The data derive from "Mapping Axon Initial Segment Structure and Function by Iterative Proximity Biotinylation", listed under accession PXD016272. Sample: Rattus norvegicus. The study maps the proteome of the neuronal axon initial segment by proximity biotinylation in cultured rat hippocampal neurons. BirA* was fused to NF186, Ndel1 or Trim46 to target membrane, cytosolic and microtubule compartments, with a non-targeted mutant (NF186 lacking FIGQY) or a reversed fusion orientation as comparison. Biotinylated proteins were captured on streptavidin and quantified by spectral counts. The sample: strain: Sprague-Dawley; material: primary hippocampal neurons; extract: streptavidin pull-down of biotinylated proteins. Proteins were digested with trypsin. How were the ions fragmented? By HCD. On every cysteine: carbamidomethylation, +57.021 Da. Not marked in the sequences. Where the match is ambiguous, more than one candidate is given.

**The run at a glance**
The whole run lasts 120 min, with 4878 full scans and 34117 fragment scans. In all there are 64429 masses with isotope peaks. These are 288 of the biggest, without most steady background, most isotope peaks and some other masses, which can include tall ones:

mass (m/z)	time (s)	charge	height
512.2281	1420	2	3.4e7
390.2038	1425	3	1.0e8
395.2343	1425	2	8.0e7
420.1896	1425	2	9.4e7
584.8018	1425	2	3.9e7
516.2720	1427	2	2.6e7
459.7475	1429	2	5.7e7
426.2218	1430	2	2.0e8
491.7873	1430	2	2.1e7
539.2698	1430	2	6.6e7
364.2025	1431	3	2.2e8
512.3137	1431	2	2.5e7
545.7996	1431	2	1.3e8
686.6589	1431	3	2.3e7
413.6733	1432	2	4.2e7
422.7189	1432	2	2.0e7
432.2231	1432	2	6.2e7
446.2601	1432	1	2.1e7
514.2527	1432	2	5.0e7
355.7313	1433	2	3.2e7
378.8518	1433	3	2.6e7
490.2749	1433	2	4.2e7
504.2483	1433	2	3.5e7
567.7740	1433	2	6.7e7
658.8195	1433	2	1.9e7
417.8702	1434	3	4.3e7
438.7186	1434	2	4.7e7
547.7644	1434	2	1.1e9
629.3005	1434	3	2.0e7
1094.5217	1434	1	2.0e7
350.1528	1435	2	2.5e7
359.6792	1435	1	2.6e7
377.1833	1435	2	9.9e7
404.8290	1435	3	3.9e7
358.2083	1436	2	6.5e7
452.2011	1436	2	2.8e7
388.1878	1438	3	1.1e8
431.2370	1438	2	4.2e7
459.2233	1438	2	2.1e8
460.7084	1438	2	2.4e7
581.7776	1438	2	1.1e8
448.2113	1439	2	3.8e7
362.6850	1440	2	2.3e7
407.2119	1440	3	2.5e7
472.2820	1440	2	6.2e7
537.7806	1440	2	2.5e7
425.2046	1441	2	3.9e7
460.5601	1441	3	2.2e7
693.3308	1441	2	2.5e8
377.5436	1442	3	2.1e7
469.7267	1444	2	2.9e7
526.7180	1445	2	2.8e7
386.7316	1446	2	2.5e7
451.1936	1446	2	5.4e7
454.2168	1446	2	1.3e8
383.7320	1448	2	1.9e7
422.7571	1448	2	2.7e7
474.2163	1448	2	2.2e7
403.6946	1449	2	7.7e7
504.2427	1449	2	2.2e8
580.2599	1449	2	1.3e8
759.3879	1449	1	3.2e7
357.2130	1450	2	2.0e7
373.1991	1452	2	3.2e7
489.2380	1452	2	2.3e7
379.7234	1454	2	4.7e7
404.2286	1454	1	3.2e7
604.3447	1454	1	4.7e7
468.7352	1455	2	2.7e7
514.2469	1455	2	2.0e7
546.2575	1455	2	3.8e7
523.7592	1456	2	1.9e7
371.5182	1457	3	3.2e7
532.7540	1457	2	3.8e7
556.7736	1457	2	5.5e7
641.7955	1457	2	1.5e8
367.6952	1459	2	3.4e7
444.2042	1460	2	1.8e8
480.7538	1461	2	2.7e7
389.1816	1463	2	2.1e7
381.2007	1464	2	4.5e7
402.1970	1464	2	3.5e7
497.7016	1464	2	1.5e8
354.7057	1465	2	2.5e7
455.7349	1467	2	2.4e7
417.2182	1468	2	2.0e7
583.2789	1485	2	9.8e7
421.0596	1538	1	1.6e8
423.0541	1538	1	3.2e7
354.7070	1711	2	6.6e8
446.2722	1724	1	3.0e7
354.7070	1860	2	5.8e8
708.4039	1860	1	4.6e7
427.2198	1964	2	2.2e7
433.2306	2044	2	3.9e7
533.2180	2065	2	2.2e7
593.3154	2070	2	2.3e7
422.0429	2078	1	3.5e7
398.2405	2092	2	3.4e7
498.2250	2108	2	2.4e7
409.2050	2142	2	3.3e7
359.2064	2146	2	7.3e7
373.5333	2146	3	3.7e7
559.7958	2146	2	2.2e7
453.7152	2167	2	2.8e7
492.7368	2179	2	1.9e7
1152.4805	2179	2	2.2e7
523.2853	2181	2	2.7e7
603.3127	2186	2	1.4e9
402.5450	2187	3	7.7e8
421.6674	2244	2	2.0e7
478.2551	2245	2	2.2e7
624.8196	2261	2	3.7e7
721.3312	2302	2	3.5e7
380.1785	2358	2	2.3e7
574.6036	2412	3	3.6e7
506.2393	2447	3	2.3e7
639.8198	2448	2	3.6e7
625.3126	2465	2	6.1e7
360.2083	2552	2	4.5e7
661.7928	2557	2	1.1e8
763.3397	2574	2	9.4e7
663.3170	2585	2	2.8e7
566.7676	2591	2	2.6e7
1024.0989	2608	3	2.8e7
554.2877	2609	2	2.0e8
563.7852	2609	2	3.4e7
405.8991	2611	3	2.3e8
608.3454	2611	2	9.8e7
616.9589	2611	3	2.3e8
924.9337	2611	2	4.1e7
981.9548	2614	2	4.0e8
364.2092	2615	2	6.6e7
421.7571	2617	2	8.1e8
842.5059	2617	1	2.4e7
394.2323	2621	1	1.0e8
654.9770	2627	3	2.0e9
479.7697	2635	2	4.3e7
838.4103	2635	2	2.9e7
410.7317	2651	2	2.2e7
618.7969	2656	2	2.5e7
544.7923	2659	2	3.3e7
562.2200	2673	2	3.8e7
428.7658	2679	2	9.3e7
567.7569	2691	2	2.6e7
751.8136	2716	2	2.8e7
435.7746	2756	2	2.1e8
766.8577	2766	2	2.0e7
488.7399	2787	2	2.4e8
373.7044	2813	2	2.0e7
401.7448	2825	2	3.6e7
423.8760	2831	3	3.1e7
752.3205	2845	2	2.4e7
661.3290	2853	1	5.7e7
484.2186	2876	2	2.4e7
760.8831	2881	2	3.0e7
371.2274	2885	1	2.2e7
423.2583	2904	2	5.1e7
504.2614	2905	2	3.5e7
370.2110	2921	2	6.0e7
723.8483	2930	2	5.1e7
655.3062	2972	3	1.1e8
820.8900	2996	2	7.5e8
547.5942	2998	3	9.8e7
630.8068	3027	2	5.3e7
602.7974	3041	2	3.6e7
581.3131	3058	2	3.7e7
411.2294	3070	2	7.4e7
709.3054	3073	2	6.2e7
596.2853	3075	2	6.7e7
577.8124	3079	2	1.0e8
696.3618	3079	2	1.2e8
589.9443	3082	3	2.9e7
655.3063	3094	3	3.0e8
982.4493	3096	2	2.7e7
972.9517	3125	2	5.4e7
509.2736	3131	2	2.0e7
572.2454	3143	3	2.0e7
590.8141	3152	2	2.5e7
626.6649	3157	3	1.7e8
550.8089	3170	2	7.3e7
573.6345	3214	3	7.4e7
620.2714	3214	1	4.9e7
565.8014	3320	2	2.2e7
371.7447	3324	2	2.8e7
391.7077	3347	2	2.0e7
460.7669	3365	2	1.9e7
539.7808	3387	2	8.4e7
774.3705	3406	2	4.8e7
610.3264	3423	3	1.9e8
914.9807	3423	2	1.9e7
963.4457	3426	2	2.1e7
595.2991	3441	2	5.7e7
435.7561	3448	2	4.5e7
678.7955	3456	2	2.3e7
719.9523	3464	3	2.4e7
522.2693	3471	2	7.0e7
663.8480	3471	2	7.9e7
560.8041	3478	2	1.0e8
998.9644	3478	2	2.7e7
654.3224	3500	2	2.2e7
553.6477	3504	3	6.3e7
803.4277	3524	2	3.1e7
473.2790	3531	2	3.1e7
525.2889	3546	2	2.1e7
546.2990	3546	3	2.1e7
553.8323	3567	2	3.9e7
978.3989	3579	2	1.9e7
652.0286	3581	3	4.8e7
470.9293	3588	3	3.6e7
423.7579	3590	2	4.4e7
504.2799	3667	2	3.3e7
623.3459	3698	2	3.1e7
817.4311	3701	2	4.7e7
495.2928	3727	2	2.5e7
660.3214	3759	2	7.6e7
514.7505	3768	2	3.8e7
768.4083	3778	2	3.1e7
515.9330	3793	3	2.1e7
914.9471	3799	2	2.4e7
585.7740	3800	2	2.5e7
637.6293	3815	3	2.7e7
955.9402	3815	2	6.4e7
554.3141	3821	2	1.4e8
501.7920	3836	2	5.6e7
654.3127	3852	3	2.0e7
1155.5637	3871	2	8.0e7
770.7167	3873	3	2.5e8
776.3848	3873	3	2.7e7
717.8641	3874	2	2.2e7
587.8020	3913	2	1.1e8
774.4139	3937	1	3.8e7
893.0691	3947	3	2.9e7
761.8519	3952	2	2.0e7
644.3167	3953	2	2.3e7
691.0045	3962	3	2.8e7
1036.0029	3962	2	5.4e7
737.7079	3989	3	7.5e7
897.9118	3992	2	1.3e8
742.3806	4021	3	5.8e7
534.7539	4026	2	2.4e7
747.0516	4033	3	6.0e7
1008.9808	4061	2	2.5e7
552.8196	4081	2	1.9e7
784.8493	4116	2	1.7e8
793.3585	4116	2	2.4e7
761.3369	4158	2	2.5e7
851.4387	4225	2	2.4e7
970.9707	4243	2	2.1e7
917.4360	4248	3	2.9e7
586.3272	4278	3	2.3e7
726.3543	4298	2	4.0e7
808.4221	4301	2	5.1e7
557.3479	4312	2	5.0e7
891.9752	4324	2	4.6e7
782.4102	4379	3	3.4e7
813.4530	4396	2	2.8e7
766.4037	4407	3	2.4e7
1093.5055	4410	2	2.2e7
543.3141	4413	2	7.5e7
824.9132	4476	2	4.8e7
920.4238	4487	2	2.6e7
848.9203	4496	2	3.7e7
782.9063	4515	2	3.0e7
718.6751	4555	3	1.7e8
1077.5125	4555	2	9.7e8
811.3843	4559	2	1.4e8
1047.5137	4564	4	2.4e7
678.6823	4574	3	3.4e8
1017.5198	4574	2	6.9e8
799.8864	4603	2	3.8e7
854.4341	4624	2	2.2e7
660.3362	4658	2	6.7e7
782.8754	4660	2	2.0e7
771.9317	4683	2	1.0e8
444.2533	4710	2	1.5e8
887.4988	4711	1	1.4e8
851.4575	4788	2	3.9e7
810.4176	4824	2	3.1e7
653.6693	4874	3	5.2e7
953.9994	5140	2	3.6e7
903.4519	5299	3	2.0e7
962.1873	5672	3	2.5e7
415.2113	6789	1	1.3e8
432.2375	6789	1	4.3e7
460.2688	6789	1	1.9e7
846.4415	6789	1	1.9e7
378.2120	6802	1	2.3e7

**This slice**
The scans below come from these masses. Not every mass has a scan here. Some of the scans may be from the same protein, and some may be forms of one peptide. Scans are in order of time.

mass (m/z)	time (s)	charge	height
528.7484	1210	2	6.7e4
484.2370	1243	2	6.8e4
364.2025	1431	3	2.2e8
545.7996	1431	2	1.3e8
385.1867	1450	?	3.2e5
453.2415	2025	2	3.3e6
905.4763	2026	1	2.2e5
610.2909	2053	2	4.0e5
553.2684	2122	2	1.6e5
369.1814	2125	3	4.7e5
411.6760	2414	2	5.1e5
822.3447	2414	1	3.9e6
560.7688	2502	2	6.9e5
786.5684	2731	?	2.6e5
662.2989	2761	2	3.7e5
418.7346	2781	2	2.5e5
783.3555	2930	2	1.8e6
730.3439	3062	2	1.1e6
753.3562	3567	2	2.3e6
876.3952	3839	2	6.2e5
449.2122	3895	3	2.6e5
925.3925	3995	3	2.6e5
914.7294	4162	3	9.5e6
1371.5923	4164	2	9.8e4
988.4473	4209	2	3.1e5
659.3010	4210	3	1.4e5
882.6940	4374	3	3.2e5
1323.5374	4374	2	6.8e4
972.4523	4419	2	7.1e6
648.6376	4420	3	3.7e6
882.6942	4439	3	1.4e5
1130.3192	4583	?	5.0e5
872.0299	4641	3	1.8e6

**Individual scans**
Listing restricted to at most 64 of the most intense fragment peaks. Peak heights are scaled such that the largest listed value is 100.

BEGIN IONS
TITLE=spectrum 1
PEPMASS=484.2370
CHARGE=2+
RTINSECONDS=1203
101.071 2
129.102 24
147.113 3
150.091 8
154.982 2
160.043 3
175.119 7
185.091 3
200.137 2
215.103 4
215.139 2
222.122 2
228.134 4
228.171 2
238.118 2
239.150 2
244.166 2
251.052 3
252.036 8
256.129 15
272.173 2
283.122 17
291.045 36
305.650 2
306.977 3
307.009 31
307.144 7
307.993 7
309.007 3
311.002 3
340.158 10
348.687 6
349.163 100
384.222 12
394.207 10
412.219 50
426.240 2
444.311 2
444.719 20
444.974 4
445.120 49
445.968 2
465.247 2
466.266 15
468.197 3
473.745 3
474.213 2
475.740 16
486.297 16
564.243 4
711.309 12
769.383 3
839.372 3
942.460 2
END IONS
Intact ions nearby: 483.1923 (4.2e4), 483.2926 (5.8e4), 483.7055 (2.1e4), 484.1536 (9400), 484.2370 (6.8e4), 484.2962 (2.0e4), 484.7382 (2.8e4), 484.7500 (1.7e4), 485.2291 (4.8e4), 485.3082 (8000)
Putative peptide: KQFGAECK 90%
Source protein: Pleiotrophin (Ptn, P63090)
Peak assignments: 129.102 is y1-H2O+, 711.309 is y6+, 307.144 is y2+, 564.243 is y5+, 147.113 is y1+, 839.372 is y7+, 101.071 is immonium Q, 239.150 is b2-H2O+, 222.122 is b4-H2O++

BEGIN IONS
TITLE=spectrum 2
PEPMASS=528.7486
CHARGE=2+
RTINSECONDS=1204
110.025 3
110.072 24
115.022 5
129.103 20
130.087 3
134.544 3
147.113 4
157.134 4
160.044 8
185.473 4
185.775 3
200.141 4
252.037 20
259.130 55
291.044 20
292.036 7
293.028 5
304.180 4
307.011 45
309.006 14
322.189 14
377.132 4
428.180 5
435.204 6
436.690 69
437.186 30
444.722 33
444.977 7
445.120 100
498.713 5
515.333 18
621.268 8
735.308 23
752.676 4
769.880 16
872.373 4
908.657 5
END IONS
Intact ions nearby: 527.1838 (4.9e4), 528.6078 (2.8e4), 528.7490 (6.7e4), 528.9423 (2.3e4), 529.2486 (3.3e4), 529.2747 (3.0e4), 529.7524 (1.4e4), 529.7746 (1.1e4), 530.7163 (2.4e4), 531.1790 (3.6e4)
Putative peptide: ALHNADCQK 99%
Source protein: Pleiotrophin (Ptn, P63090)
Peak assignments: 436.690 is y7++, 110.072 is immonium H, 735.308 is y6+, 129.103 is y1-H2O+, 322.189 is b3+, 621.268 is y5+, 435.204 is y3+, 428.180 is y7-NH3++, 872.373 is y7+, 157.134 is a2+, 147.113 is y1+, 304.180 is b3-H2O+, 130.087 is y1-NH3+

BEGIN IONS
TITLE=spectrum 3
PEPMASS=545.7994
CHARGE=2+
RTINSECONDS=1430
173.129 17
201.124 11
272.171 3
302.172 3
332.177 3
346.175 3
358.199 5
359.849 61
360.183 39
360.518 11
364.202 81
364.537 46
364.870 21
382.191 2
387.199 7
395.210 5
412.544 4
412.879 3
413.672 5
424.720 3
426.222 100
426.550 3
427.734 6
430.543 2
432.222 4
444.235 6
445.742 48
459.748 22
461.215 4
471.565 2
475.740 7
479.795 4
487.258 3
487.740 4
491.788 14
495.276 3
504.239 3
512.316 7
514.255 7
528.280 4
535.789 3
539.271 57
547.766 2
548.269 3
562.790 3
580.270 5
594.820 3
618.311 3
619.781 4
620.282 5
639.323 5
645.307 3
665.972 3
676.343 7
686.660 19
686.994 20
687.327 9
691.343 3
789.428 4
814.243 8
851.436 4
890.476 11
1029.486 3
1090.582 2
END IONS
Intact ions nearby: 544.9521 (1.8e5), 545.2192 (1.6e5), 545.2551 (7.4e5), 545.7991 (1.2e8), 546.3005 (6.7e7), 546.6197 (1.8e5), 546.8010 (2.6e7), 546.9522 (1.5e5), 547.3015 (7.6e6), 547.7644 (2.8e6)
Putative peptide: TVTISKPCGK 99%
Source protein: Pleiotrophin (Ptn, P63090)
Peak assignments: 445.742 is y8++, 173.129 is a2+, 890.476 is y8+, 201.124 is b2+, 676.343 is y6+, 444.235 is b8++, 461.215 is y4+, 789.428 is y7+, 302.172 is b3+, 495.276 is y9++

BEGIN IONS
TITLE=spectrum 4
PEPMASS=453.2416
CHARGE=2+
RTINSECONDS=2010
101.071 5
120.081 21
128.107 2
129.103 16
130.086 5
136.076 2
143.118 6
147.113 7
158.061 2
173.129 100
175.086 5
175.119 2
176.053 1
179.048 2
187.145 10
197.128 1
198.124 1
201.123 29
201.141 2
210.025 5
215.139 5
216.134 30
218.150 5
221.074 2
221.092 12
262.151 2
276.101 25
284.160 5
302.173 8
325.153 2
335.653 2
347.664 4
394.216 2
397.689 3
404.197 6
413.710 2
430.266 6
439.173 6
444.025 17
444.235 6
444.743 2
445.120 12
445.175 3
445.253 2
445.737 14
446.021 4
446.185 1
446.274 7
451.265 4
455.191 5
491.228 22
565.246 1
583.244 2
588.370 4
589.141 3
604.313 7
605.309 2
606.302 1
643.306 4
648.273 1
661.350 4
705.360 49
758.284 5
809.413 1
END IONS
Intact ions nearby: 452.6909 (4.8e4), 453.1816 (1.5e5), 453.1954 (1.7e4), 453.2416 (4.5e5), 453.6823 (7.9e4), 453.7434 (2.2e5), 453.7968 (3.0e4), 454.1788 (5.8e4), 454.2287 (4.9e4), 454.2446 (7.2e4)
Relative to scan 3, the neutral mass is about 185.12 Da lighter. Shared peaks include that scan's b2+ and b3+. Moved by the same mass: that scan's y4+ to 276.101 (y2+ here), y6+ to 491.228 (y4+ here), y7+ to 604.313 (y5+ here), y8+ to 705.360 (y6+ here).
Putative peptide: TVTISKPC 99%
Source protein: Pleiotrophin (Ptn, P63090)
Peak assignments: 173.129 is a2+, 705.360 is y6+, 216.134 is int(SK), 201.123 is b2+, 276.101 is y2+, 491.228 is y4+, 187.145 is int(TI-CO), 302.173 is b3+, 604.313 is y5+, 444.235 is p-H2O++, 430.266 is int(TISK), 404.197 is y3+, 215.139 is int(TI), 284.160 is b3-H2O+, 179.048 is y1+, 198.124 is int(SK-H2O), 197.128 is int(TI-H2O)

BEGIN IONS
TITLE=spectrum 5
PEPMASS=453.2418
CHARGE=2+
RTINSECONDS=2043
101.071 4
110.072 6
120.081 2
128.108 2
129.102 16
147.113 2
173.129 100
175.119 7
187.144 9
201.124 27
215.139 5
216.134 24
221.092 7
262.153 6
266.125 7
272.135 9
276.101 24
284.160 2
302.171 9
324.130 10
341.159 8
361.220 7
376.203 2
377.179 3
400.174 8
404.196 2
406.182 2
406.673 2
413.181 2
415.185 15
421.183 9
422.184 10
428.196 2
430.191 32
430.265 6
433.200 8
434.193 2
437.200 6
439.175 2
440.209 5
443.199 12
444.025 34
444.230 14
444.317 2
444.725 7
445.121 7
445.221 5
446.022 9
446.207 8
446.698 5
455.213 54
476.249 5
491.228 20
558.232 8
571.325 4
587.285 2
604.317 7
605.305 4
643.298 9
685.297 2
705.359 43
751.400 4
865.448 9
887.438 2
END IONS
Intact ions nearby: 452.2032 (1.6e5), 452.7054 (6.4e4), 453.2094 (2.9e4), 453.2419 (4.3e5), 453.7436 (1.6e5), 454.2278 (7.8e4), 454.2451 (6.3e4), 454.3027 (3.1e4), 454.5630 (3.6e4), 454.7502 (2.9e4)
Same precursor as scan 4. The peaks in common include that scan's b2+, b3+, y2+, y3+, y4+, y5+ and y6+.
Putative peptide: TVTISKPC 98%
Source protein: Pleiotrophin (Ptn, P63090)
Peak assignments: 173.129 is a2+, 705.359 is y6+, 201.124 is b2+, 276.101 is y2+, 491.228 is y4+, 302.171 is b3+, 604.317 is y5+, 444.725 is p-NH3++, 430.265 is int(TISK), 284.160 is b3-H2O+, 587.285 is y5-NH3+, 404.196 is y3+

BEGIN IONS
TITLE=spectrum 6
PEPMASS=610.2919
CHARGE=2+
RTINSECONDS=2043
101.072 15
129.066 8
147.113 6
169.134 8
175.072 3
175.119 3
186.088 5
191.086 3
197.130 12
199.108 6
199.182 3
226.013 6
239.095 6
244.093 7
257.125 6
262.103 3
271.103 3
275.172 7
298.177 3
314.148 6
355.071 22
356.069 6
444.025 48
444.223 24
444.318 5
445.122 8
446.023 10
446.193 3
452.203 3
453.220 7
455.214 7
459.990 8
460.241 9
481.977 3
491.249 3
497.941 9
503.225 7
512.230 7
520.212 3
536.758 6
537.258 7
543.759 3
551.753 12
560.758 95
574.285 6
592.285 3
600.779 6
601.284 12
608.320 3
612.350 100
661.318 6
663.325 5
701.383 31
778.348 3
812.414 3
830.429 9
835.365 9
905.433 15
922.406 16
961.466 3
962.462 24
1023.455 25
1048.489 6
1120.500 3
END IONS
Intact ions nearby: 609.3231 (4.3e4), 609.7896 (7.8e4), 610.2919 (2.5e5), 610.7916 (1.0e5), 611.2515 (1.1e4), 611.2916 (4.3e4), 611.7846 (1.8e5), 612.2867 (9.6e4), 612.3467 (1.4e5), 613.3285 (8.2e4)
Putative peptide: VPTSGDCGLGTR 99%
Source protein: Pleiotrophin (Ptn, P63090)
Peak assignments: 560.758 is y11++, 1023.455 is y10+, 922.406 is y9+, 197.130 is b2+, 601.284 is p-H2O++, 551.753 is y11-H2O++, 835.365 is y8+, 169.134 is a2+, 512.230 is y10++, 503.225 is y10-H2O++, 663.325 is y6+, 1120.500 is y11+, 778.348 is y7+, 175.119 is y1+, 298.177 is b3+

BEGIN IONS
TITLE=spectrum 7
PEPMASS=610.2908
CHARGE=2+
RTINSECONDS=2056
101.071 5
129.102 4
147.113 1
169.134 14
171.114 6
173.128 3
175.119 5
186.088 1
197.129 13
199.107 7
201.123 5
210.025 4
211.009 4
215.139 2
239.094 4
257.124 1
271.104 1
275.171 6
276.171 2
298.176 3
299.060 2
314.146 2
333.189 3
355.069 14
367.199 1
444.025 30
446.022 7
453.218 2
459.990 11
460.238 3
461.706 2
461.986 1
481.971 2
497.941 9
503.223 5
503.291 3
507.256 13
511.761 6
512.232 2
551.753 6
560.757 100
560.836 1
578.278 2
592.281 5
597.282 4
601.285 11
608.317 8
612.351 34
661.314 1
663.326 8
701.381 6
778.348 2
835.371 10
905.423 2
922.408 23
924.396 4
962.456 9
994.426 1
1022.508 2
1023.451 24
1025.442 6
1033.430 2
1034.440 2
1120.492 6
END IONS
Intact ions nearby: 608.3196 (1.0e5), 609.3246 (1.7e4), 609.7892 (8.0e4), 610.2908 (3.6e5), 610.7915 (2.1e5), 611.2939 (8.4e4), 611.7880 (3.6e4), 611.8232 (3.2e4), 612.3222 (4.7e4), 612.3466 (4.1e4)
Same precursor as scan 6 and at about the same time. Recurring here: scan 6's y6+, y7+, y8+, y9+, y10+, y10++, y11+ and y11++.
Putative peptide: VPTSGDCGLGTR 99%
Source protein: Pleiotrophin (Ptn, P63090)
Peak assignments: 560.757 is y11++, 1023.451 is y10+, 922.408 is y9+, 169.134 is a2+, 197.129 is b2+, 601.285 is p-H2O++, 835.371 is y8+, 663.326 is y6+, 199.107 is int(PT), 171.114 is int(GL), 551.753 is y11-H2O++, 1120.492 is y11+, 175.119 is y1+, 503.223 is y10-H2O++, 333.189 is y3+, 298.176 is b3+, 503.291 is y5+, 778.348 is y7+, 461.706 is y9++, 512.232 is y10++, 276.171 is y2+, 367.199 is b4-H2O+

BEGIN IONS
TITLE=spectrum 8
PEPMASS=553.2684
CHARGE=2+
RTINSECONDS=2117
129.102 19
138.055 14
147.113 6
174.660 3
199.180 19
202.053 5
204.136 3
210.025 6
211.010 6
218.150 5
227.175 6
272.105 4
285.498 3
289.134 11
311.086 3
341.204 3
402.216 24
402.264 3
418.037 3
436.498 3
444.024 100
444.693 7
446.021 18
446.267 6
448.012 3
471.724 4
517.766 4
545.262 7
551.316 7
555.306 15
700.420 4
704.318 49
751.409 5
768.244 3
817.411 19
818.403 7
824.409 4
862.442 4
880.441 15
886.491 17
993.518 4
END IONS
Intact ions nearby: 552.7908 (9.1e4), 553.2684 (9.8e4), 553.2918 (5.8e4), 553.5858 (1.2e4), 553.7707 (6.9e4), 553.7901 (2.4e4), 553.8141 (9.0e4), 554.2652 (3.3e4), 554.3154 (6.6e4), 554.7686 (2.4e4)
Putative peptide: CKIPCNWK 90%
Source protein: Pleiotrophin (Ptn, P63090)
Peak assignments: 704.318 is y5+, 402.216 is b3+, 129.102 is y1-H2O+, 289.134 is b2+, 147.113 is y1+, 272.105 is b2-NH3+

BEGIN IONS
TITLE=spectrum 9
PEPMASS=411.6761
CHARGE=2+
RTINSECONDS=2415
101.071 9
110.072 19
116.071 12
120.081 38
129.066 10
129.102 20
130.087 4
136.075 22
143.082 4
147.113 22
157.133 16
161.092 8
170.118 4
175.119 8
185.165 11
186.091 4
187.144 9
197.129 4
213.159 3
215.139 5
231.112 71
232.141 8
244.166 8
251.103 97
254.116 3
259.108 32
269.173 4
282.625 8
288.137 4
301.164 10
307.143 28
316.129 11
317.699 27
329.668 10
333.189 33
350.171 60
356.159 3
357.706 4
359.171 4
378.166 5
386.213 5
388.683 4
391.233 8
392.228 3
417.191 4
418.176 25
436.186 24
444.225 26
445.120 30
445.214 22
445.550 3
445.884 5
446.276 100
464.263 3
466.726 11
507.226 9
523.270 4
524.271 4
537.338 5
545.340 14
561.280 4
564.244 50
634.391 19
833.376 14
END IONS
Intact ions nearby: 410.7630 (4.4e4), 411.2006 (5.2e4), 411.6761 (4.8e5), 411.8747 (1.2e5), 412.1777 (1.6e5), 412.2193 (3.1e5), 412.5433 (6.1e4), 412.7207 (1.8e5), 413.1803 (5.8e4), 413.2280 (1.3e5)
Compared with scan 1, this peptide measures about 145.12 Da lighter. The peaks in common include that scan's y1+, y2+ and y5+.
Putative peptide: (-17.03)-QFGAECK 99%
Source protein: Pleiotrophin (Ptn, P63090)
Peak assignments: 231.112 is a2+, 564.244 is y5+, 120.081 is immonium F, 259.108 is b2+, 307.143 is y2+, 418.176 is y3-H2O+, 436.186 is y3+, 147.113 is y1+, 129.102 is y1-H2O+, 316.129 is b3+, 507.226 is y4+, 101.071 is immonium Q, 282.625 is y5++, 130.087 is y1-NH3+, 288.137 is a3+, 356.159 is y6++, 254.116 is y4++

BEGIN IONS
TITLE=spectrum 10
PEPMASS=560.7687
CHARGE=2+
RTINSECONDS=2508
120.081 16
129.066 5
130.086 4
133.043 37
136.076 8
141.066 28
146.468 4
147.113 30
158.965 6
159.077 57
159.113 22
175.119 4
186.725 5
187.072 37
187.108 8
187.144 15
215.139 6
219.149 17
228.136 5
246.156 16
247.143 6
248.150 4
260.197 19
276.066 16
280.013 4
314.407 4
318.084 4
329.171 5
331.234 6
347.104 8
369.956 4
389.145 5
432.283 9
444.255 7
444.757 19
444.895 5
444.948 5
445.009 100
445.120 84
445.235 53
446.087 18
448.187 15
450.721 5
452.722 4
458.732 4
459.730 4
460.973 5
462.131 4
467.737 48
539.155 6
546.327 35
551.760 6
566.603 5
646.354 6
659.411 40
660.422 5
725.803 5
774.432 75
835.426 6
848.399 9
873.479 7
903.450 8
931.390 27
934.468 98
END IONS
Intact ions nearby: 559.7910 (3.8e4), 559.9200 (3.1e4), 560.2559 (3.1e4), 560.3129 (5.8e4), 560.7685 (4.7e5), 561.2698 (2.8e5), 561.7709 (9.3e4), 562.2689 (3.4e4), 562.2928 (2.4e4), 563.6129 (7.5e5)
Putative peptide: GECDLNTALK 99%
Source protein: Pleiotrophin (Ptn, P63090)
Peak assignments: 934.468 is y8+, 774.432 is y7+, 159.077 is a2+, 467.737 is y8++, 659.411 is y6+, 187.072 is b2+, 133.043 is immonium C(cam), 546.327 is y5+, 147.113 is y1+, 260.197 is y2+, 276.066 is int(CD), 432.283 is y4+, 347.104 is b3+, 551.760 is p-H2O++, 331.234 is y3+, 228.136 is int(LN), 462.131 is b4+, 130.086 is y1-NH3+, 458.732 is y8-H2O++

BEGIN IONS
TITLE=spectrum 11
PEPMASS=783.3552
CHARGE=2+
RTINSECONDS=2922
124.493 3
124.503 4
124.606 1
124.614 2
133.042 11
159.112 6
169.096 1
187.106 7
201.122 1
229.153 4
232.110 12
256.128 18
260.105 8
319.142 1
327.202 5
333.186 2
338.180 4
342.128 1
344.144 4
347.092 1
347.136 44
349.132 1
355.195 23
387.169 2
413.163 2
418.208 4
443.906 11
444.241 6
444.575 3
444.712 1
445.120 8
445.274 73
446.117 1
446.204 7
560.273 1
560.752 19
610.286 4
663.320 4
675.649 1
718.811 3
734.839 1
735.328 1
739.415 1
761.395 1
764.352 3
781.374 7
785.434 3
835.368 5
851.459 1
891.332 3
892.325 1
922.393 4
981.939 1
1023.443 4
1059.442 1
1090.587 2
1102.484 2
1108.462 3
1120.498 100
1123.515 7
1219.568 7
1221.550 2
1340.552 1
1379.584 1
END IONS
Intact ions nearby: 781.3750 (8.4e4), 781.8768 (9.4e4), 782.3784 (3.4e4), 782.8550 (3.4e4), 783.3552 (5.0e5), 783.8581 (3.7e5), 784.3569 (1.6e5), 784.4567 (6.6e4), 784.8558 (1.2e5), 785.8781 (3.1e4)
Relative to scan 6, the neutral mass is about 346.13 Da heavier. Shared peaks include scan 6's y6+, y8+, y9+, y10+, y11+ and y11++.
Putative peptide: SVCVPTSGDCGLGTR 99%
Source protein: Pleiotrophin (Ptn, P63090)
Peak assignments: 1120.498 is y11+, 347.136 is b3+, 560.752 is y11++, 232.110 is int(VC-CO), 133.042 is immonium C(cam), 260.105 is int(VC), 446.204 is b4+, 187.106 is b2+, 1219.568 is y12+, 159.112 is a2+, 835.368 is y8+, 922.393 is y9+, 1023.443 is y10+, 610.286 is y12++, 418.208 is a4+, 663.320 is y6+, 1102.484 is y11-H2O+, 333.186 is y3+, 1379.584 is y13+, 319.142 is a3+, 169.096 is b2-H2O+

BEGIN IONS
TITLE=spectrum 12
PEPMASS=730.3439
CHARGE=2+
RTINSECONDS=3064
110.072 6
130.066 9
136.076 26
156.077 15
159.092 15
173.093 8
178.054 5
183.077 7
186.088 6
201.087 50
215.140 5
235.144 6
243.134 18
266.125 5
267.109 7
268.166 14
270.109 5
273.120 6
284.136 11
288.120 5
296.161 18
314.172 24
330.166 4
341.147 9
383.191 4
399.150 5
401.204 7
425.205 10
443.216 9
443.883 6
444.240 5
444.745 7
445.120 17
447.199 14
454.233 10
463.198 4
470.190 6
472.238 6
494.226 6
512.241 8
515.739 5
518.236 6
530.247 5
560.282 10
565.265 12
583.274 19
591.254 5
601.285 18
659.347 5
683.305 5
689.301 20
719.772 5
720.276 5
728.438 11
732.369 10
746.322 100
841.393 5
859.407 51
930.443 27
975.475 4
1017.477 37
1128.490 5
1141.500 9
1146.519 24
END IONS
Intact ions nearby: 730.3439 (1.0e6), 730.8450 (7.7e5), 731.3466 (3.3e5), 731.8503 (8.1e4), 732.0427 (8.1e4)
Putative peptide: EAIESAIGGNAYQH 99%
Source protein: Dynein light chain Tctex-type 1 (Dynlt1, Q9Z336)
Peak assignments: 746.322 is y7+, 859.407 is y8+, 201.087 is b2+, 1017.477 is y10+, 930.443 is y9+, 136.076 is immonium Y, 314.172 is b3+, 1146.519 is y11+, 689.301 is y6+, 583.274 is b6-H2O+, 601.285 is b6+, 296.161 is b3-H2O+, 243.134 is int(IE), 156.077 is y1+, 447.199 is y3+, 284.136 is y2+, 425.205 is b4-H2O+, 443.216 is b4+, 512.241 is b5-H2O+, 173.093 is a2+, 183.077 is b2-H2O+, 267.109 is y2-NH3+, 401.204 is int(AIES), 110.072 is immonium H, 518.236 is y4+, 186.088 is int(NA), 288.120 is int(ESA), 266.125 is y2-H2O+, 270.109 is int(ESA-H2O), 215.140 is int(IE-CO), 530.247 is b5+, 330.166 is int(IES)

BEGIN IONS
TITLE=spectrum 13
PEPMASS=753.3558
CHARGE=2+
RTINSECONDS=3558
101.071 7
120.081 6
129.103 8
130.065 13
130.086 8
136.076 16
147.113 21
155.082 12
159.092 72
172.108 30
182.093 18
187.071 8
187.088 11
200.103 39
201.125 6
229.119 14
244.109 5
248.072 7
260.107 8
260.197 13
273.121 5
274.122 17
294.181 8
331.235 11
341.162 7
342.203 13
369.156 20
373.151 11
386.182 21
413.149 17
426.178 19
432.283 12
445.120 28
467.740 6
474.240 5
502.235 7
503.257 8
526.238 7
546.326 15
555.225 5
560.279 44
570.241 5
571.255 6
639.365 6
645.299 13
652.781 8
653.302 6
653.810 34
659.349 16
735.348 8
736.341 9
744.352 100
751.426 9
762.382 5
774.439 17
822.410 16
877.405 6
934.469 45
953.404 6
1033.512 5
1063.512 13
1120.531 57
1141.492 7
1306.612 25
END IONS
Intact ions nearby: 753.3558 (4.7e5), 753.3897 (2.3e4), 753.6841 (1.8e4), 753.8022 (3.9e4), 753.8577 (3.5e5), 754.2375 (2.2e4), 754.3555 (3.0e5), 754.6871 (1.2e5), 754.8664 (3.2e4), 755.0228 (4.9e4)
Relative to scan 10, the neutral mass is about 385.17 Da heavier. The peaks in common include that scan's y1+, y2+, y3+, y4+, y5+, y7+, y8+ and y8++.
Putative peptide: QAWGECDLNTALK 99%
Source protein: Pleiotrophin (Ptn, P63090)
Peak assignments: 744.352 is p-H2O++, 159.092 is immonium W, 1120.531 is y10+, 934.469 is y8+, 200.103 is b2+, 653.810 is y11++, 172.108 is a2+, 1306.612 is y11+, 147.113 is y1+, 386.182 is b3+, 369.156 is b3-NH3+, 426.178 is b4-NH3+, 182.093 is b2-H2O+, 774.439 is y7+, 546.326 is y5+, 229.119 is int(DL), 260.197 is y2+, 645.299 is y11-NH3++, 1063.512 is y9+, 432.283 is y4+, 373.151 is int(WGE), 331.235 is y3+, 130.086 is y1-NH3+, 129.103 is y1-H2O+, 187.071 is int(GE), 101.071 is a1+, 467.740 is y8++, 201.125 is int(DL-CO), 244.109 is int(WG), 555.225 is b5-NH3+

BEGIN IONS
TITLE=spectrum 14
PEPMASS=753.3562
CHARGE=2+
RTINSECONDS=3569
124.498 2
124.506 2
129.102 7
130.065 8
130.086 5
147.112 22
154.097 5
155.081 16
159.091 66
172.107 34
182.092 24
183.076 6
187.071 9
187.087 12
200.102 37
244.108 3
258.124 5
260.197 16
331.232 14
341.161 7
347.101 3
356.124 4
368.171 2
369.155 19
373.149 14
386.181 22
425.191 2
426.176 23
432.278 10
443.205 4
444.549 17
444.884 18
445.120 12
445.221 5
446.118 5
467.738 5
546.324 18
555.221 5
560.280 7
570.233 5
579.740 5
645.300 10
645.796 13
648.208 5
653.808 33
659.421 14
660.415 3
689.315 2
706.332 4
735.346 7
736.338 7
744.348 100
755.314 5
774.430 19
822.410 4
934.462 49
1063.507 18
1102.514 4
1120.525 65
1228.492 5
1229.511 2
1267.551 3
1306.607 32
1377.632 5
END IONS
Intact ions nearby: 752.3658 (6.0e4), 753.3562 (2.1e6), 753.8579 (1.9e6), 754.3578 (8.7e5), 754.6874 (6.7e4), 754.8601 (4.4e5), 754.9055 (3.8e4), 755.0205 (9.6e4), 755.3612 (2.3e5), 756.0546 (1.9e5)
The same precursor as scan 13 and at about the same time. Recurring here: scan 13's y5+, y7+, y8+, y8++, y9+, y10+, y11+ and y11++.
Putative peptide: QAWGECDLNTALK 99%
Source protein: Pleiotrophin (Ptn, P63090)
Peak assignments: 744.348 is p-H2O++, 159.091 is immonium W, 1120.525 is y10+, 934.462 is y8+, 200.102 is b2+, 172.107 is a2+, 653.808 is y11++, 1306.607 is y11+, 182.092 is b2-H2O+, 426.176 is b4-NH3+, 386.181 is b3+, 147.112 is y1+, 774.430 is y7+, 369.155 is b3-NH3+, 1063.507 is y9+, 546.324 is y5+, 260.197 is y2+, 331.232 is y3+, 373.149 is int(WGE), 645.796 is y11-NH3++ isotope, 645.300 is y11-NH3++, 432.278 is y4+, 187.071 is int(GE), 129.102 is y1-H2O+, 183.076 is b2-NH3+, 1228.492 is b11-H2O+, 467.738 is y8++, 555.221 is b5-NH3+, 1377.632 is y12+, 130.086 is y1-NH3+, 258.124 is int(AW), 1102.514 is y10-H2O+, 443.205 is b4+, 244.108 is int(WG), 347.101 is int(GEC), 425.191 is b4-H2O+, 368.171 is b3-H2O+

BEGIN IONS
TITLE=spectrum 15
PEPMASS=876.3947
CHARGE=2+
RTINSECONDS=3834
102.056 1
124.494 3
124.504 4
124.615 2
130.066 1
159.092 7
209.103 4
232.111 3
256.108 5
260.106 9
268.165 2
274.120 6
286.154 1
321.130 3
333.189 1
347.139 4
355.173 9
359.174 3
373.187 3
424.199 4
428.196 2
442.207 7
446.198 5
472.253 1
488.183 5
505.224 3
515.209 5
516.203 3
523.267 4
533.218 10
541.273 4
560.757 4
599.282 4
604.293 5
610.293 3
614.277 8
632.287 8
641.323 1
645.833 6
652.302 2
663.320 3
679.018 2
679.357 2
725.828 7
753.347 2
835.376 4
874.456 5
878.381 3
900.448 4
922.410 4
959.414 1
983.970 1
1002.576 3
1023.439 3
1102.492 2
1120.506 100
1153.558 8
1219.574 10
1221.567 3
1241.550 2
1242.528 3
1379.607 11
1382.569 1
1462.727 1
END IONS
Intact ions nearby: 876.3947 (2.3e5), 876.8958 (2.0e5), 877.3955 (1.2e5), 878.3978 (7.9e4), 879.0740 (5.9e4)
Compared with scan 11, this peptide measures about 186.08 Da heavier. Shared peaks include that scan's y6+, y8+, y9+, y11+, y11++, y12+, y12++ and y13+. Shifted by that mass: scan 11's b2+ to 373.187 (b3+ here), b3+ to 533.218 (b4+ here), b4+ to 632.287 (b5+ here).
Putative peptide: WSVCVPTSGDCGLGTR 99%
Source protein: Pleiotrophin (Ptn, P63090)
Peak assignments: 1120.506 is y11+, 1379.607 is y13+, 1219.574 is y12+, 533.218 is b4+, 355.173 is b3-H2O+, 260.106 is int(VC), 614.277 is b5-H2O+, 632.287 is b5+, 159.092 is immonium W, 274.120 is b2+, 256.108 is b2-H2O+, 604.293 is a5+, 515.209 is b4-H2O+, 835.376 is y8+, 560.757 is y11++, 922.410 is y9+, 347.139 is int(SVC), 663.320 is y6+, 610.293 is y12++, 359.174 is int(VCV), 232.111 is int(VC-CO), 505.224 is a4+, 373.187 is b3+, 1102.492 is y11-H2O+, 333.189 is y3+

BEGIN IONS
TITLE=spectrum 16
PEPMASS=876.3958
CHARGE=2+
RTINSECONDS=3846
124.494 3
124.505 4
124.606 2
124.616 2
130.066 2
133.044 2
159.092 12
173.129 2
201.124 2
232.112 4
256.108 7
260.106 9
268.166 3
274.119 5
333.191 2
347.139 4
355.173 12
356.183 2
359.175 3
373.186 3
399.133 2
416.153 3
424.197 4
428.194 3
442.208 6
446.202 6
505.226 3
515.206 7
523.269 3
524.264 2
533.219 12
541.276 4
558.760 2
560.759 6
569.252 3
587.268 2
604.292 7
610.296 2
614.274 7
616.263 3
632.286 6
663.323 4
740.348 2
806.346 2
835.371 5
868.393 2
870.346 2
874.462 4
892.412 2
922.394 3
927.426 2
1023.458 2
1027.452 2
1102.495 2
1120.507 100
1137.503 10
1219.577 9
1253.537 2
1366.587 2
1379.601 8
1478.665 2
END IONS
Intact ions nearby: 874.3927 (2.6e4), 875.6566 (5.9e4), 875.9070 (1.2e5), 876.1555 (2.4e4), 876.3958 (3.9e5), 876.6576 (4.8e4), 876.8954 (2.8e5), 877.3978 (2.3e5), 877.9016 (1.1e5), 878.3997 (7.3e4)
The same precursor as scan 15 and at about the same time. Shared peaks include that scan's y6+, y8+, y9+, y11+, y11++, y12+, y12++ and y13+.
Putative peptide: WSVCVPTSGDCGLGTR 99%
Source protein: Pleiotrophin (Ptn, P63090)
Peak assignments: 1120.507 is y11+, 159.092 is immonium W, 533.219 is b4+, 355.173 is b3-H2O+, 1219.577 is y12+, 260.106 is int(VC), 1379.601 is y13+, 256.108 is b2-H2O+, 604.292 is a5+, 614.274 is b5-H2O+, 515.206 is b4-H2O+, 632.286 is b5+, 560.759 is y11++, 274.119 is b2+, 835.371 is y8+, 347.139 is int(SVC), 232.112 is int(VC-CO), 663.323 is y6+, 359.175 is int(VCV), 373.186 is b3+, 922.394 is y9+, 505.226 is a4+, 1023.458 is y10+, 1478.665 is y14+, 333.191 is y3+, 1102.495 is y11-H2O+, 610.296 is y12++, 133.044 is immonium C(cam)

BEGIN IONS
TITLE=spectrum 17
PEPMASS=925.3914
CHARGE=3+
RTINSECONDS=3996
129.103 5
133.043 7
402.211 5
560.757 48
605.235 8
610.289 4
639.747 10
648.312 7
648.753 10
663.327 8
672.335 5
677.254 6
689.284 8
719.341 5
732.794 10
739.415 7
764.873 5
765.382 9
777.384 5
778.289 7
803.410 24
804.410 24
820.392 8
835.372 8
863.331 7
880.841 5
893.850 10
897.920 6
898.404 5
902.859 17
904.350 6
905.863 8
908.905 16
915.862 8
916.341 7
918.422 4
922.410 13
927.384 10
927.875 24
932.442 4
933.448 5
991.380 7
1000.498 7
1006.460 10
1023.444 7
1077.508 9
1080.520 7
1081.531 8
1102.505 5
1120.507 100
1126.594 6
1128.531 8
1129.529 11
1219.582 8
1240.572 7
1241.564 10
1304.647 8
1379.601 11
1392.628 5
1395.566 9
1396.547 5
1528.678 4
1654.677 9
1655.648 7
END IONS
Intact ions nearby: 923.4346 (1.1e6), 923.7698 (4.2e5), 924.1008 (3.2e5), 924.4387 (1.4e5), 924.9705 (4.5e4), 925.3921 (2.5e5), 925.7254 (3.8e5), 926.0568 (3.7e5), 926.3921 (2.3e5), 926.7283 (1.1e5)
Relative to scan 16, this peptide measures about 1022.38 Da heavier. Recurring here: that scan's y8+, y9+, y10+, y11+, y11++, y12+, y12++ and y13+. Shifted by that mass: scan 16's b3+ to 1395.566 (b11+ here), b5+ to 1654.677 (b13+ here).
Putative peptide: KSDCGEWQW(+31.99)SVCVPTSGDCGLGTR 90%
Source protein: Pleiotrophin (Ptn, P63090)
Peak assignments: 1120.507 is y11+, 560.757 is y11++, 922.410 is y9+, 1379.601 is y13+, 639.747 is b10-H2O++, 648.753 is b10++, 1395.566 is b11+, 1654.677 is b13+, 835.372 is y8+, 1219.582 is y12+, 663.327 is y6+, 689.284 is b11-H2O++, 605.235 is b9++, 863.331 is b7+, 991.380 is b8+, 778.289 is b12++, 133.043 is immonium C(cam), 1023.444 is y10+, 677.254 is b6+, 1102.505 is y11-H2O+, 610.289 is y12++

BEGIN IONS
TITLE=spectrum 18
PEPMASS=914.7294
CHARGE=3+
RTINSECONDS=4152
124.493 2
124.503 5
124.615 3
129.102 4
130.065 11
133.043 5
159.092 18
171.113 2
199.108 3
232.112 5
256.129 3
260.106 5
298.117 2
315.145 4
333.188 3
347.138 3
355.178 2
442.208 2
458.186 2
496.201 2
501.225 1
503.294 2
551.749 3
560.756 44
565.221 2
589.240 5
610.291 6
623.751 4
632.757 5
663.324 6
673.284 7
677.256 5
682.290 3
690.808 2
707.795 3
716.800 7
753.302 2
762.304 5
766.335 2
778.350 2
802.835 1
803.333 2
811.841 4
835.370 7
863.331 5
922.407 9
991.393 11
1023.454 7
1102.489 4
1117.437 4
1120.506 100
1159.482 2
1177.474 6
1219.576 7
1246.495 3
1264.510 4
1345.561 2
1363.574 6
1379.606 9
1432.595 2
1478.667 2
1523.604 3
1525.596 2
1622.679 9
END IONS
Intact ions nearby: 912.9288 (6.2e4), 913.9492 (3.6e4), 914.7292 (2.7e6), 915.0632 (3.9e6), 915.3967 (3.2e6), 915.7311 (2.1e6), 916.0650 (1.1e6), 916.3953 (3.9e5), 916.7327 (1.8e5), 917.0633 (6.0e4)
Compared with scan 17, this peptide measures about 31.99 Da lighter. Recurring here: scan 17's y8+, y9+, y10+, y11+, y11++, y12+, y12++ and y13+. Shifted by that mass, divided by the ion's charge: scan 17's b9++ to 589.240, b10++ to 632.757, b11+ to 1363.574, b12++ to 762.304, b13+ to 1622.679.
Putative peptide: KSDCGEWQWSVCVPTSGDCGLGTR 99%
Source protein: Pleiotrophin (Ptn, P63090)
Peak assignments: 1120.506 is y11+, 560.756 is y11++, 159.092 is immonium W, 991.393 is b8+, 1622.679 is b13+, 922.407 is y9+, 1379.606 is y13+, 673.284 is b11-H2O++, 1219.576 is y12+, 835.370 is y8+, 1023.454 is y10+, 1363.574 is b11+, 1177.474 is b9+, 610.291 is y12++, 663.324 is y6+, 677.256 is b6+, 632.757 is b10++, 232.112 is int(VC-CO), 762.304 is b12++, 260.106 is int(VC), 589.240 is b9++, 863.331 is b7+, 133.043 is immonium C(cam), 623.751 is b10-H2O++, 315.145 is int(WQ), 1264.510 is b10+, 811.841 is b13++, 1102.489 is y11-H2O+, 333.188 is y3+, 1523.604 is b12+, 551.749 is y11-H2O++, 199.108 is b2-NH3+, 1246.495 is b10-H2O+, 682.290 is b11++, 347.138 is int(SVC), 753.302 is b12-H2O++, 496.201 is b8++, 803.333 is b13-NH3++, 171.113 is int(GL), 1345.561 is b11-H2O+, 458.186 is int(PTSGD), 1478.667 is y14+, 778.350 is y7+, 503.294 is y5+, 802.835 is b13-H2O++, 501.225 is int(WQW)

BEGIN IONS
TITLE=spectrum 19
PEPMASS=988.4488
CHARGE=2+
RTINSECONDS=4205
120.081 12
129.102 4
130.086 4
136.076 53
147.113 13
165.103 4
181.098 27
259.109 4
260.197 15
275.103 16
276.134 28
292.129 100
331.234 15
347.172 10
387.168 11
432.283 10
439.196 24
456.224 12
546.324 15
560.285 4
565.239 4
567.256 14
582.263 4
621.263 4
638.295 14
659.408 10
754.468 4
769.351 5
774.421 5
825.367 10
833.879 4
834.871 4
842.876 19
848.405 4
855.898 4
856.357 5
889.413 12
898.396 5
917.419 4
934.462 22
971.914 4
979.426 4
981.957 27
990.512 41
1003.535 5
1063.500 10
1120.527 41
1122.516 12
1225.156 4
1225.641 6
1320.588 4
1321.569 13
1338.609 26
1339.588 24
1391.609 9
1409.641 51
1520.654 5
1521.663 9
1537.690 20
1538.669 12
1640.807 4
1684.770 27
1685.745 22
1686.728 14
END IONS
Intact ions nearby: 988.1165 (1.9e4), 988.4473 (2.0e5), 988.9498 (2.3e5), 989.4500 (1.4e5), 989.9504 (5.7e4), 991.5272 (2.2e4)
Against scan 14, this peptide measures about 470.19 Da heavier. Recurring here: that scan's y2+, y3+, y4+, y5+, y7+, y8+, y9+ and y10+. Shifted by that mass: that scan's b3+ to 856.357 (b6+ here).
Putative peptide: YQFQAW(+31.99)GECDLNTALK 90%
Source protein: Pleiotrophin (Ptn, P63090)
Peak assignments: 292.129 is b2+, 136.076 is immonium Y, 1409.641 is y12+, 1120.527 is y10+, 276.134 is int(QF), 1684.770 is y14+, 1338.609 is y11+, 439.196 is b3+, 934.462 is y8+, 1537.690 is y13+, 842.876 is y14++, 275.103 is b2-NH3+, 260.197 is y2+, 546.324 is y5+, 331.234 is y3+, 567.256 is b4+, 638.295 is b5+, 1321.569 is y11-NH3+, 147.113 is y1+, 120.081 is immonium F, 659.408 is y6+, 1063.500 is y9+, 432.283 is y4+, 347.172 is int(FQA), 1391.609 is y12-H2O+, 1521.663 is y13-NH3+ isotope, 774.421 is y7+, 1520.654 is y13-NH3+, 769.351 is y13++, 898.396 is y15-NH3++, 856.357 is b6+, 1320.588 is y11-H2O+, 621.263 is b5-NH3+, 979.426 is p-H2O++, 833.879 is y14-H2O++, 130.086 is y1-NH3+, 565.239 is int(FQAW(+31.99)), 129.102 is y1-H2O+

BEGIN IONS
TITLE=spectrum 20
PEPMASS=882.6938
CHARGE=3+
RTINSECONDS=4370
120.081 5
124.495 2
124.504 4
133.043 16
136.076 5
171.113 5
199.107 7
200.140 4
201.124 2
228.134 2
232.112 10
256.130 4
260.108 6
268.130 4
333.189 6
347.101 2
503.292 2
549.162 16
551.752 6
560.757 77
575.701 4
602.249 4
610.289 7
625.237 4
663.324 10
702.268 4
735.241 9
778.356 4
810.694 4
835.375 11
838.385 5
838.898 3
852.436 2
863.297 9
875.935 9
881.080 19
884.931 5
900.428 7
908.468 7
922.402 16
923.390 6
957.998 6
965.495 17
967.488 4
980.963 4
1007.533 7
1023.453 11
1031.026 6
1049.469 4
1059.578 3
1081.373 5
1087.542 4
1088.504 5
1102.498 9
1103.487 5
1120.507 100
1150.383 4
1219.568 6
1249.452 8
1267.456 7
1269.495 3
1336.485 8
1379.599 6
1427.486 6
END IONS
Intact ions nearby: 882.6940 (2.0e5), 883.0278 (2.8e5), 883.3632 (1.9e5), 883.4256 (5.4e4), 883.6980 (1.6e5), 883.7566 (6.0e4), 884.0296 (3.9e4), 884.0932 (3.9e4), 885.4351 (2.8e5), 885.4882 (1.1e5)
Against scan 17, this peptide measures about 128.09 Da lighter. Shared peaks include that scan's y8+, y9+, y10+, y11+, y11++, y12+, y12++ and y13+. Shifted by that mass: scan 17's b6+ to 549.162 (b5+ here), b7+ to 735.241 (b6+ here), b8+ to 863.297 (b7+ here), b11+ to 1267.456 (b10+ here).
Putative peptide: SDCGEWQW(+31.99)SVCVPTSGDCGLGTR 90%
Source protein: Pleiotrophin (Ptn, P63090)
Peak assignments: 1120.507 is y11+, 560.757 is y11++, 549.162 is b5+, 133.043 is immonium C(cam), 922.402 is y9+, 1023.453 is y10+, 835.375 is y8+, 232.112 is int(VC-CO), 663.324 is y6+, 735.241 is b6+, 863.297 is b7+, 1102.498 is y11-H2O+, 1249.452 is b10-H2O+, 1267.456 is b10+, 199.107 is int(PT), 610.289 is y12++, 260.108 is int(VC), 551.752 is y11-H2O++, 1379.599 is y13+, 1219.568 is y12+, 1427.486 is b11+, 333.189 is y3+, 1081.373 is b8+, 1103.487 is y11-NH3+, 171.113 is int(GL), 1150.383 is b9-H2O+, 778.356 is y7+, 1049.469 is y18++, 347.101 is int(CGE), 503.292 is y5+, 228.134 is int(GLG)

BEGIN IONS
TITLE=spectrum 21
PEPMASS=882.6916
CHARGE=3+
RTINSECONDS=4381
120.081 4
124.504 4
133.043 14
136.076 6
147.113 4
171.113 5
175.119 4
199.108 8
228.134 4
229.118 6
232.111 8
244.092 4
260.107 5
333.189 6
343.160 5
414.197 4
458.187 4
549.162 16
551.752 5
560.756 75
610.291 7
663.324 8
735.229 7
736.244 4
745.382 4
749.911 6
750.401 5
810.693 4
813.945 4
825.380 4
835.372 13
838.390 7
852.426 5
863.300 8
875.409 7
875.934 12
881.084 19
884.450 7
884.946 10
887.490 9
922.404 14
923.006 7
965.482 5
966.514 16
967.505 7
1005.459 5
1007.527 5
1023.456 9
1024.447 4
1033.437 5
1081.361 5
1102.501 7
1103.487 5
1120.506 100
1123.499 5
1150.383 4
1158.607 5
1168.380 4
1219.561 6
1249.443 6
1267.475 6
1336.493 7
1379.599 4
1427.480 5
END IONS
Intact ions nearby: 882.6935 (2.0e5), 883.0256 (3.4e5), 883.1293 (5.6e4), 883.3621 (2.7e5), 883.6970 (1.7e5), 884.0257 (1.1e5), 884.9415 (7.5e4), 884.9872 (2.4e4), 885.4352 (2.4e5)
The same precursor as scan 20 and at about the same time. Shared peaks include that scan's y8+, y9+, y10+, y11+, y11++, y12+, y12++ and y13+.
Putative peptide: SDCGEWQW(+31.99)SVCVPTSGDCGLGTR 90%
Source protein: Pleiotrophin (Ptn, P63090)
Peak assignments: 1120.506 is y11+, 560.756 is y11++, 549.162 is b5+, 922.404 is y9+, 133.043 is immonium C(cam), 835.372 is y8+, 1023.456 is y10+, 232.111 is int(VC-CO), 863.300 is b7+, 199.108 is int(PT), 663.324 is y6+, 735.229 is b6+, 610.291 is y12++, 1102.501 is y11-H2O+, 333.189 is y3+, 1267.475 is b10+, 1219.561 is y12+, 1249.443 is b10-H2O+, 551.752 is y11-H2O++, 343.160 is int(PTSG), 1081.361 is b8+, 260.107 is int(VC), 1103.487 is y11-NH3+, 171.113 is int(GL), 1427.480 is b11+, 1379.599 is y13+, 175.119 is y1+, 458.187 is int(PTSGD), 228.134 is int(GLG), 1150.383 is b9-H2O+

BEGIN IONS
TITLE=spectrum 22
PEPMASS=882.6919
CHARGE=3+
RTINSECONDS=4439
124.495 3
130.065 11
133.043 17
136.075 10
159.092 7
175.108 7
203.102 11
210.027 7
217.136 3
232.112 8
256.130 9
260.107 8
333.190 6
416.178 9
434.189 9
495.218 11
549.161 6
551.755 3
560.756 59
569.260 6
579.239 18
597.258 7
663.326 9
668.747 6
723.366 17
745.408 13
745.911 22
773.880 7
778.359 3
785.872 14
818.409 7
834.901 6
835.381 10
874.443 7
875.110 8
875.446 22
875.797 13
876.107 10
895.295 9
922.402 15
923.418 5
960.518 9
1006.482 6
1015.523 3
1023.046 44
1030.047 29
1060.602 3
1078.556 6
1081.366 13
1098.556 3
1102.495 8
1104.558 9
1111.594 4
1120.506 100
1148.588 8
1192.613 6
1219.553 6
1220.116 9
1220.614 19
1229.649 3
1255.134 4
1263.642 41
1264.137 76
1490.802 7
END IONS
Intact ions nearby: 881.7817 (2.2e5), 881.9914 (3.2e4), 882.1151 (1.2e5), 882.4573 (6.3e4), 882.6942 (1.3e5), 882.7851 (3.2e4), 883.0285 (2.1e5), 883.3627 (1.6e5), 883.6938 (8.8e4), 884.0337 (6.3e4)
Putative peptide: SDCGEW(+31.99)QWSVCVPTSGDCGLGTR 35%
Source protein: Pleiotrophin (Ptn, P63090), if the peptide is right
Peak assignments: 1120.506 is y11+, 560.756 is y11++, 133.043 is immonium C(cam), 922.402 is y9+, 1081.366 is b8+, 835.381 is y8+, 895.295 is b7+, 663.326 is y6+, 1102.495 is y11-H2O+, 159.092 is immonium W, 549.161 is b5+, 333.190 is y3+, 1219.553 is y12+, 551.755 is y11-H2O++, 778.359 is y7+

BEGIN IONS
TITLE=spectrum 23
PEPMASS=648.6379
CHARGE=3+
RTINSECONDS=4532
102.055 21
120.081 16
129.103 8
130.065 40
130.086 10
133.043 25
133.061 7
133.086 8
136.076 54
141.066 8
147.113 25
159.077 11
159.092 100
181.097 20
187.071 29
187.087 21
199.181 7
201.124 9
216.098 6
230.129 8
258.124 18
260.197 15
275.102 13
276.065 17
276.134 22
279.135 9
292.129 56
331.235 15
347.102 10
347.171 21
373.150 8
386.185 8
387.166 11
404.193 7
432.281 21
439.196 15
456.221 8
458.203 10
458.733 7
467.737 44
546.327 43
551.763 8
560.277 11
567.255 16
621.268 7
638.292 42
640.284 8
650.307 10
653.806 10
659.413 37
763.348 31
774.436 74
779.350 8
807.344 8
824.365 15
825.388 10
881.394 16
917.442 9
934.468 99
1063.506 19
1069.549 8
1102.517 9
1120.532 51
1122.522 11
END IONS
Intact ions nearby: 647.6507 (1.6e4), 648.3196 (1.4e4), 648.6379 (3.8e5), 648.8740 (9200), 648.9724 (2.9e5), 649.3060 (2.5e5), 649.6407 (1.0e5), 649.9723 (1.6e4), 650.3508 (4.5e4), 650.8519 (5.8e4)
Compared with scan 19, this peptide measures about 31.99 Da lighter. The peaks in common include that scan's y3+, y4+, y5+, y6+, y7+, y8+, y9+ and y10+. Moved by the same mass: that scan's b6+ to 824.365.
Putative peptide: YQFQAWGECDLNTALK 99%
Source protein: Pleiotrophin (Ptn, P63090)
Peak assignments: 159.092 is immonium W, 934.468 is y8+, 774.436 is y7+, 292.129 is b2+, 136.076 is immonium Y, 1120.532 is y10+, 467.737 is y8++, 546.327 is y5+, 638.292 is b5+, 659.413 is y6+, 187.071 is int(GE), 133.043 is immonium C(cam), 147.113 is y1+, 276.134 is int(QF), 102.055 is immonium E, 432.281 is y4+, 347.171 is int(FQA), 1063.506 is y9+, 258.124 is int(AW), 276.065 is int(CD), 567.255 is b4+, 120.081 is immonium F, 881.394 is b7+, 260.197 is y2+, 439.196 is b3+, 824.365 is b6+, 331.235 is y3+, 275.102 is b2-NH3+, 159.077 is int(GE-CO), 653.806 is y11++, 130.086 is y1-NH3+, 347.102 is int(GEC), 1102.517 is y10-H2O+, 917.442 is y8-NH3+, 230.129 is int(AW-CO), 129.103 is y1-H2O+, 373.150 is int(WGE), 551.763 is y10-H2O++, 386.185 is int(QAW), 807.344 is b6-NH3+, 404.193 is int(QFQ), 458.733 is y8-H2O++, 621.268 is b5-NH3+, 216.098 is int(NT)

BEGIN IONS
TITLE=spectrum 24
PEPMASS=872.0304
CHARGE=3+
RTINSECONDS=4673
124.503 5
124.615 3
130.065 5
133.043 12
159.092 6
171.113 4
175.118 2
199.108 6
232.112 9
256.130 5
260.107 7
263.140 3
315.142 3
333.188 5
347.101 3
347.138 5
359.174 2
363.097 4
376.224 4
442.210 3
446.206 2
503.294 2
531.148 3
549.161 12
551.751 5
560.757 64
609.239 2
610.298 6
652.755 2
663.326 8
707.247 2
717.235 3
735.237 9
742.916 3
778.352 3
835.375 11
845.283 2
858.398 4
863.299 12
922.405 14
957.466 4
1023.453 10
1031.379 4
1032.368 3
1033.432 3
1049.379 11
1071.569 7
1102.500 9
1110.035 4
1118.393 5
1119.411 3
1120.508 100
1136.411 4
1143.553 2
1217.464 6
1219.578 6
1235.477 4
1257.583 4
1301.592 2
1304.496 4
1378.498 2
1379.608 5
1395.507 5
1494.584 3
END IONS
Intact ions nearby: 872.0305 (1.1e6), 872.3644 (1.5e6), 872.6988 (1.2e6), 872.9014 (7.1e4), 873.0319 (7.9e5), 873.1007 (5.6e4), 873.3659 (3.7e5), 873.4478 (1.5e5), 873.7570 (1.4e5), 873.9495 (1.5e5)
Against scan 21, this peptide measures about 31.98 Da lighter. Recurring here: that scan's y6+, y8+, y9+, y10+, y11+, y11++, y12+ and y13+. Shifted by that mass: that scan's b8+ to 1049.379, b10+ to 1235.477, b11+ to 1395.507.
Putative peptide: SDCGEWQWSVCVPTSGDCGLGTR 99%
Source protein: Pleiotrophin (Ptn, P63090)
Peak assignments: 1120.508 is y11+, 560.757 is y11++, 922.405 is y9+, 133.043 is immonium C(cam), 863.299 is b7+, 549.161 is b5+, 835.375 is y8+, 1049.379 is b8+, 1023.453 is y10+, 1102.500 is y11-H2O+, 232.112 is int(VC-CO), 735.237 is b6+, 663.326 is y6+, 260.107 is int(VC), 1217.464 is b10-H2O+, 1219.578 is y12+, 199.108 is int(PT), 159.092 is immonium W, 1395.507 is b11+, 347.138 is int(SVC), 333.188 is y3+, 1379.608 is y13+, 551.751 is y11-H2O++, 1118.393 is b9-H2O+, 171.113 is int(GL), 1235.477 is b10+, 1136.411 is b9+, 363.097 is b3+, 1494.584 is b12+, 531.148 is b5-H2O+, 717.235 is b6-H2O+, 778.352 is y7+, 347.101 is int(CGE), 845.283 is b7-H2O+, 446.206 is int(SVCV), 503.294 is y5+, 175.118 is y1+, 359.174 is int(VCV), 707.247 is a6+

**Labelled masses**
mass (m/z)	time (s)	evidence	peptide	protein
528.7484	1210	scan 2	ALHNADCQK	Ptn
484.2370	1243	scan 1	KQFGAECK	Ptn
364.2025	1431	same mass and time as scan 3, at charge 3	TVTISKPCGK	Ptn
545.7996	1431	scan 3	TVTISKPCGK	Ptn
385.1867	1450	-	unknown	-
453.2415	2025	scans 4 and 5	TVTISKPC	Ptn
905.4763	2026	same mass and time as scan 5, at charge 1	TVTISKPC	Ptn
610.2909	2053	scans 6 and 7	VPTSGDCGLGTR	Ptn
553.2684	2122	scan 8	CKIPCNWK	Ptn
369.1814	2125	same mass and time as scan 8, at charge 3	CKIPCNWK	Ptn
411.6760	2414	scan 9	(-17.03)-QFGAECK	Ptn
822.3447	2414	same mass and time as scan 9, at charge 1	(-17.03)-QFGAECK	Ptn
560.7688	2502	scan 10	GECDLNTALK	Ptn
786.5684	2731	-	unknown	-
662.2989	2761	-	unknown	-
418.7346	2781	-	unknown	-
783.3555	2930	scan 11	SVCVPTSGDCGLGTR	Ptn
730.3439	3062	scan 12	EAIESAIGGNAYQH	Dynlt1
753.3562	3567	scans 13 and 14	QAWGECDLNTALK	Ptn
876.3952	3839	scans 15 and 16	WSVCVPTSGDCGLGTR	Ptn
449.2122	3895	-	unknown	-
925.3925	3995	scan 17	KSDCGEWQW(+31.99)SVCVPTSGDCGLGTR	Ptn
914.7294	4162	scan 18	KSDCGEWQWSVCVPTSGDCGLGTR	Ptn
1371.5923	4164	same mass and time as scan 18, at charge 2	KSDCGEWQWSVCVPTSGDCGLGTR	Ptn
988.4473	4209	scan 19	YQFQAW(+31.99)GECDLNTALK	Ptn
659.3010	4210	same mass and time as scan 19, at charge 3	YQFQAW(+31.99)GECDLNTALK	Ptn
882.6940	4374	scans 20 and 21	SDCGEWQW(+31.99)SVCVPTSGDCGLGTR	Ptn
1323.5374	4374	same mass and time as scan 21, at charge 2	SDCGEWQW(+31.99)SVCVPTSGDCGLGTR	Ptn
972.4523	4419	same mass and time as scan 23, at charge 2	YQFQAWGECDLNTALK	Ptn
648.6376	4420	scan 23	YQFQAWGECDLNTALK	Ptn
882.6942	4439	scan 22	SDCGEW(+31.99)QWSVCVPTSGDCGLGTR (only a guess)	Ptn, if the peptide is right
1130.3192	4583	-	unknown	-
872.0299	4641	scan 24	SDCGEWQWSVCVPTSGDCGLGTR	Ptn

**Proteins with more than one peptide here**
- Scans 1, 2, 3, 4, 5, 6, 7, 8, 9, 10, 11, 13, 14, 15, 16, 17, 18, 19, 20, 21, 23 and 24: 14 peptides of Pleiotrophin (Ptn, P63090). These scans cover residues 44-67, 85-116 and 125-143 of its 168 residues. Scan 22 may belong here too.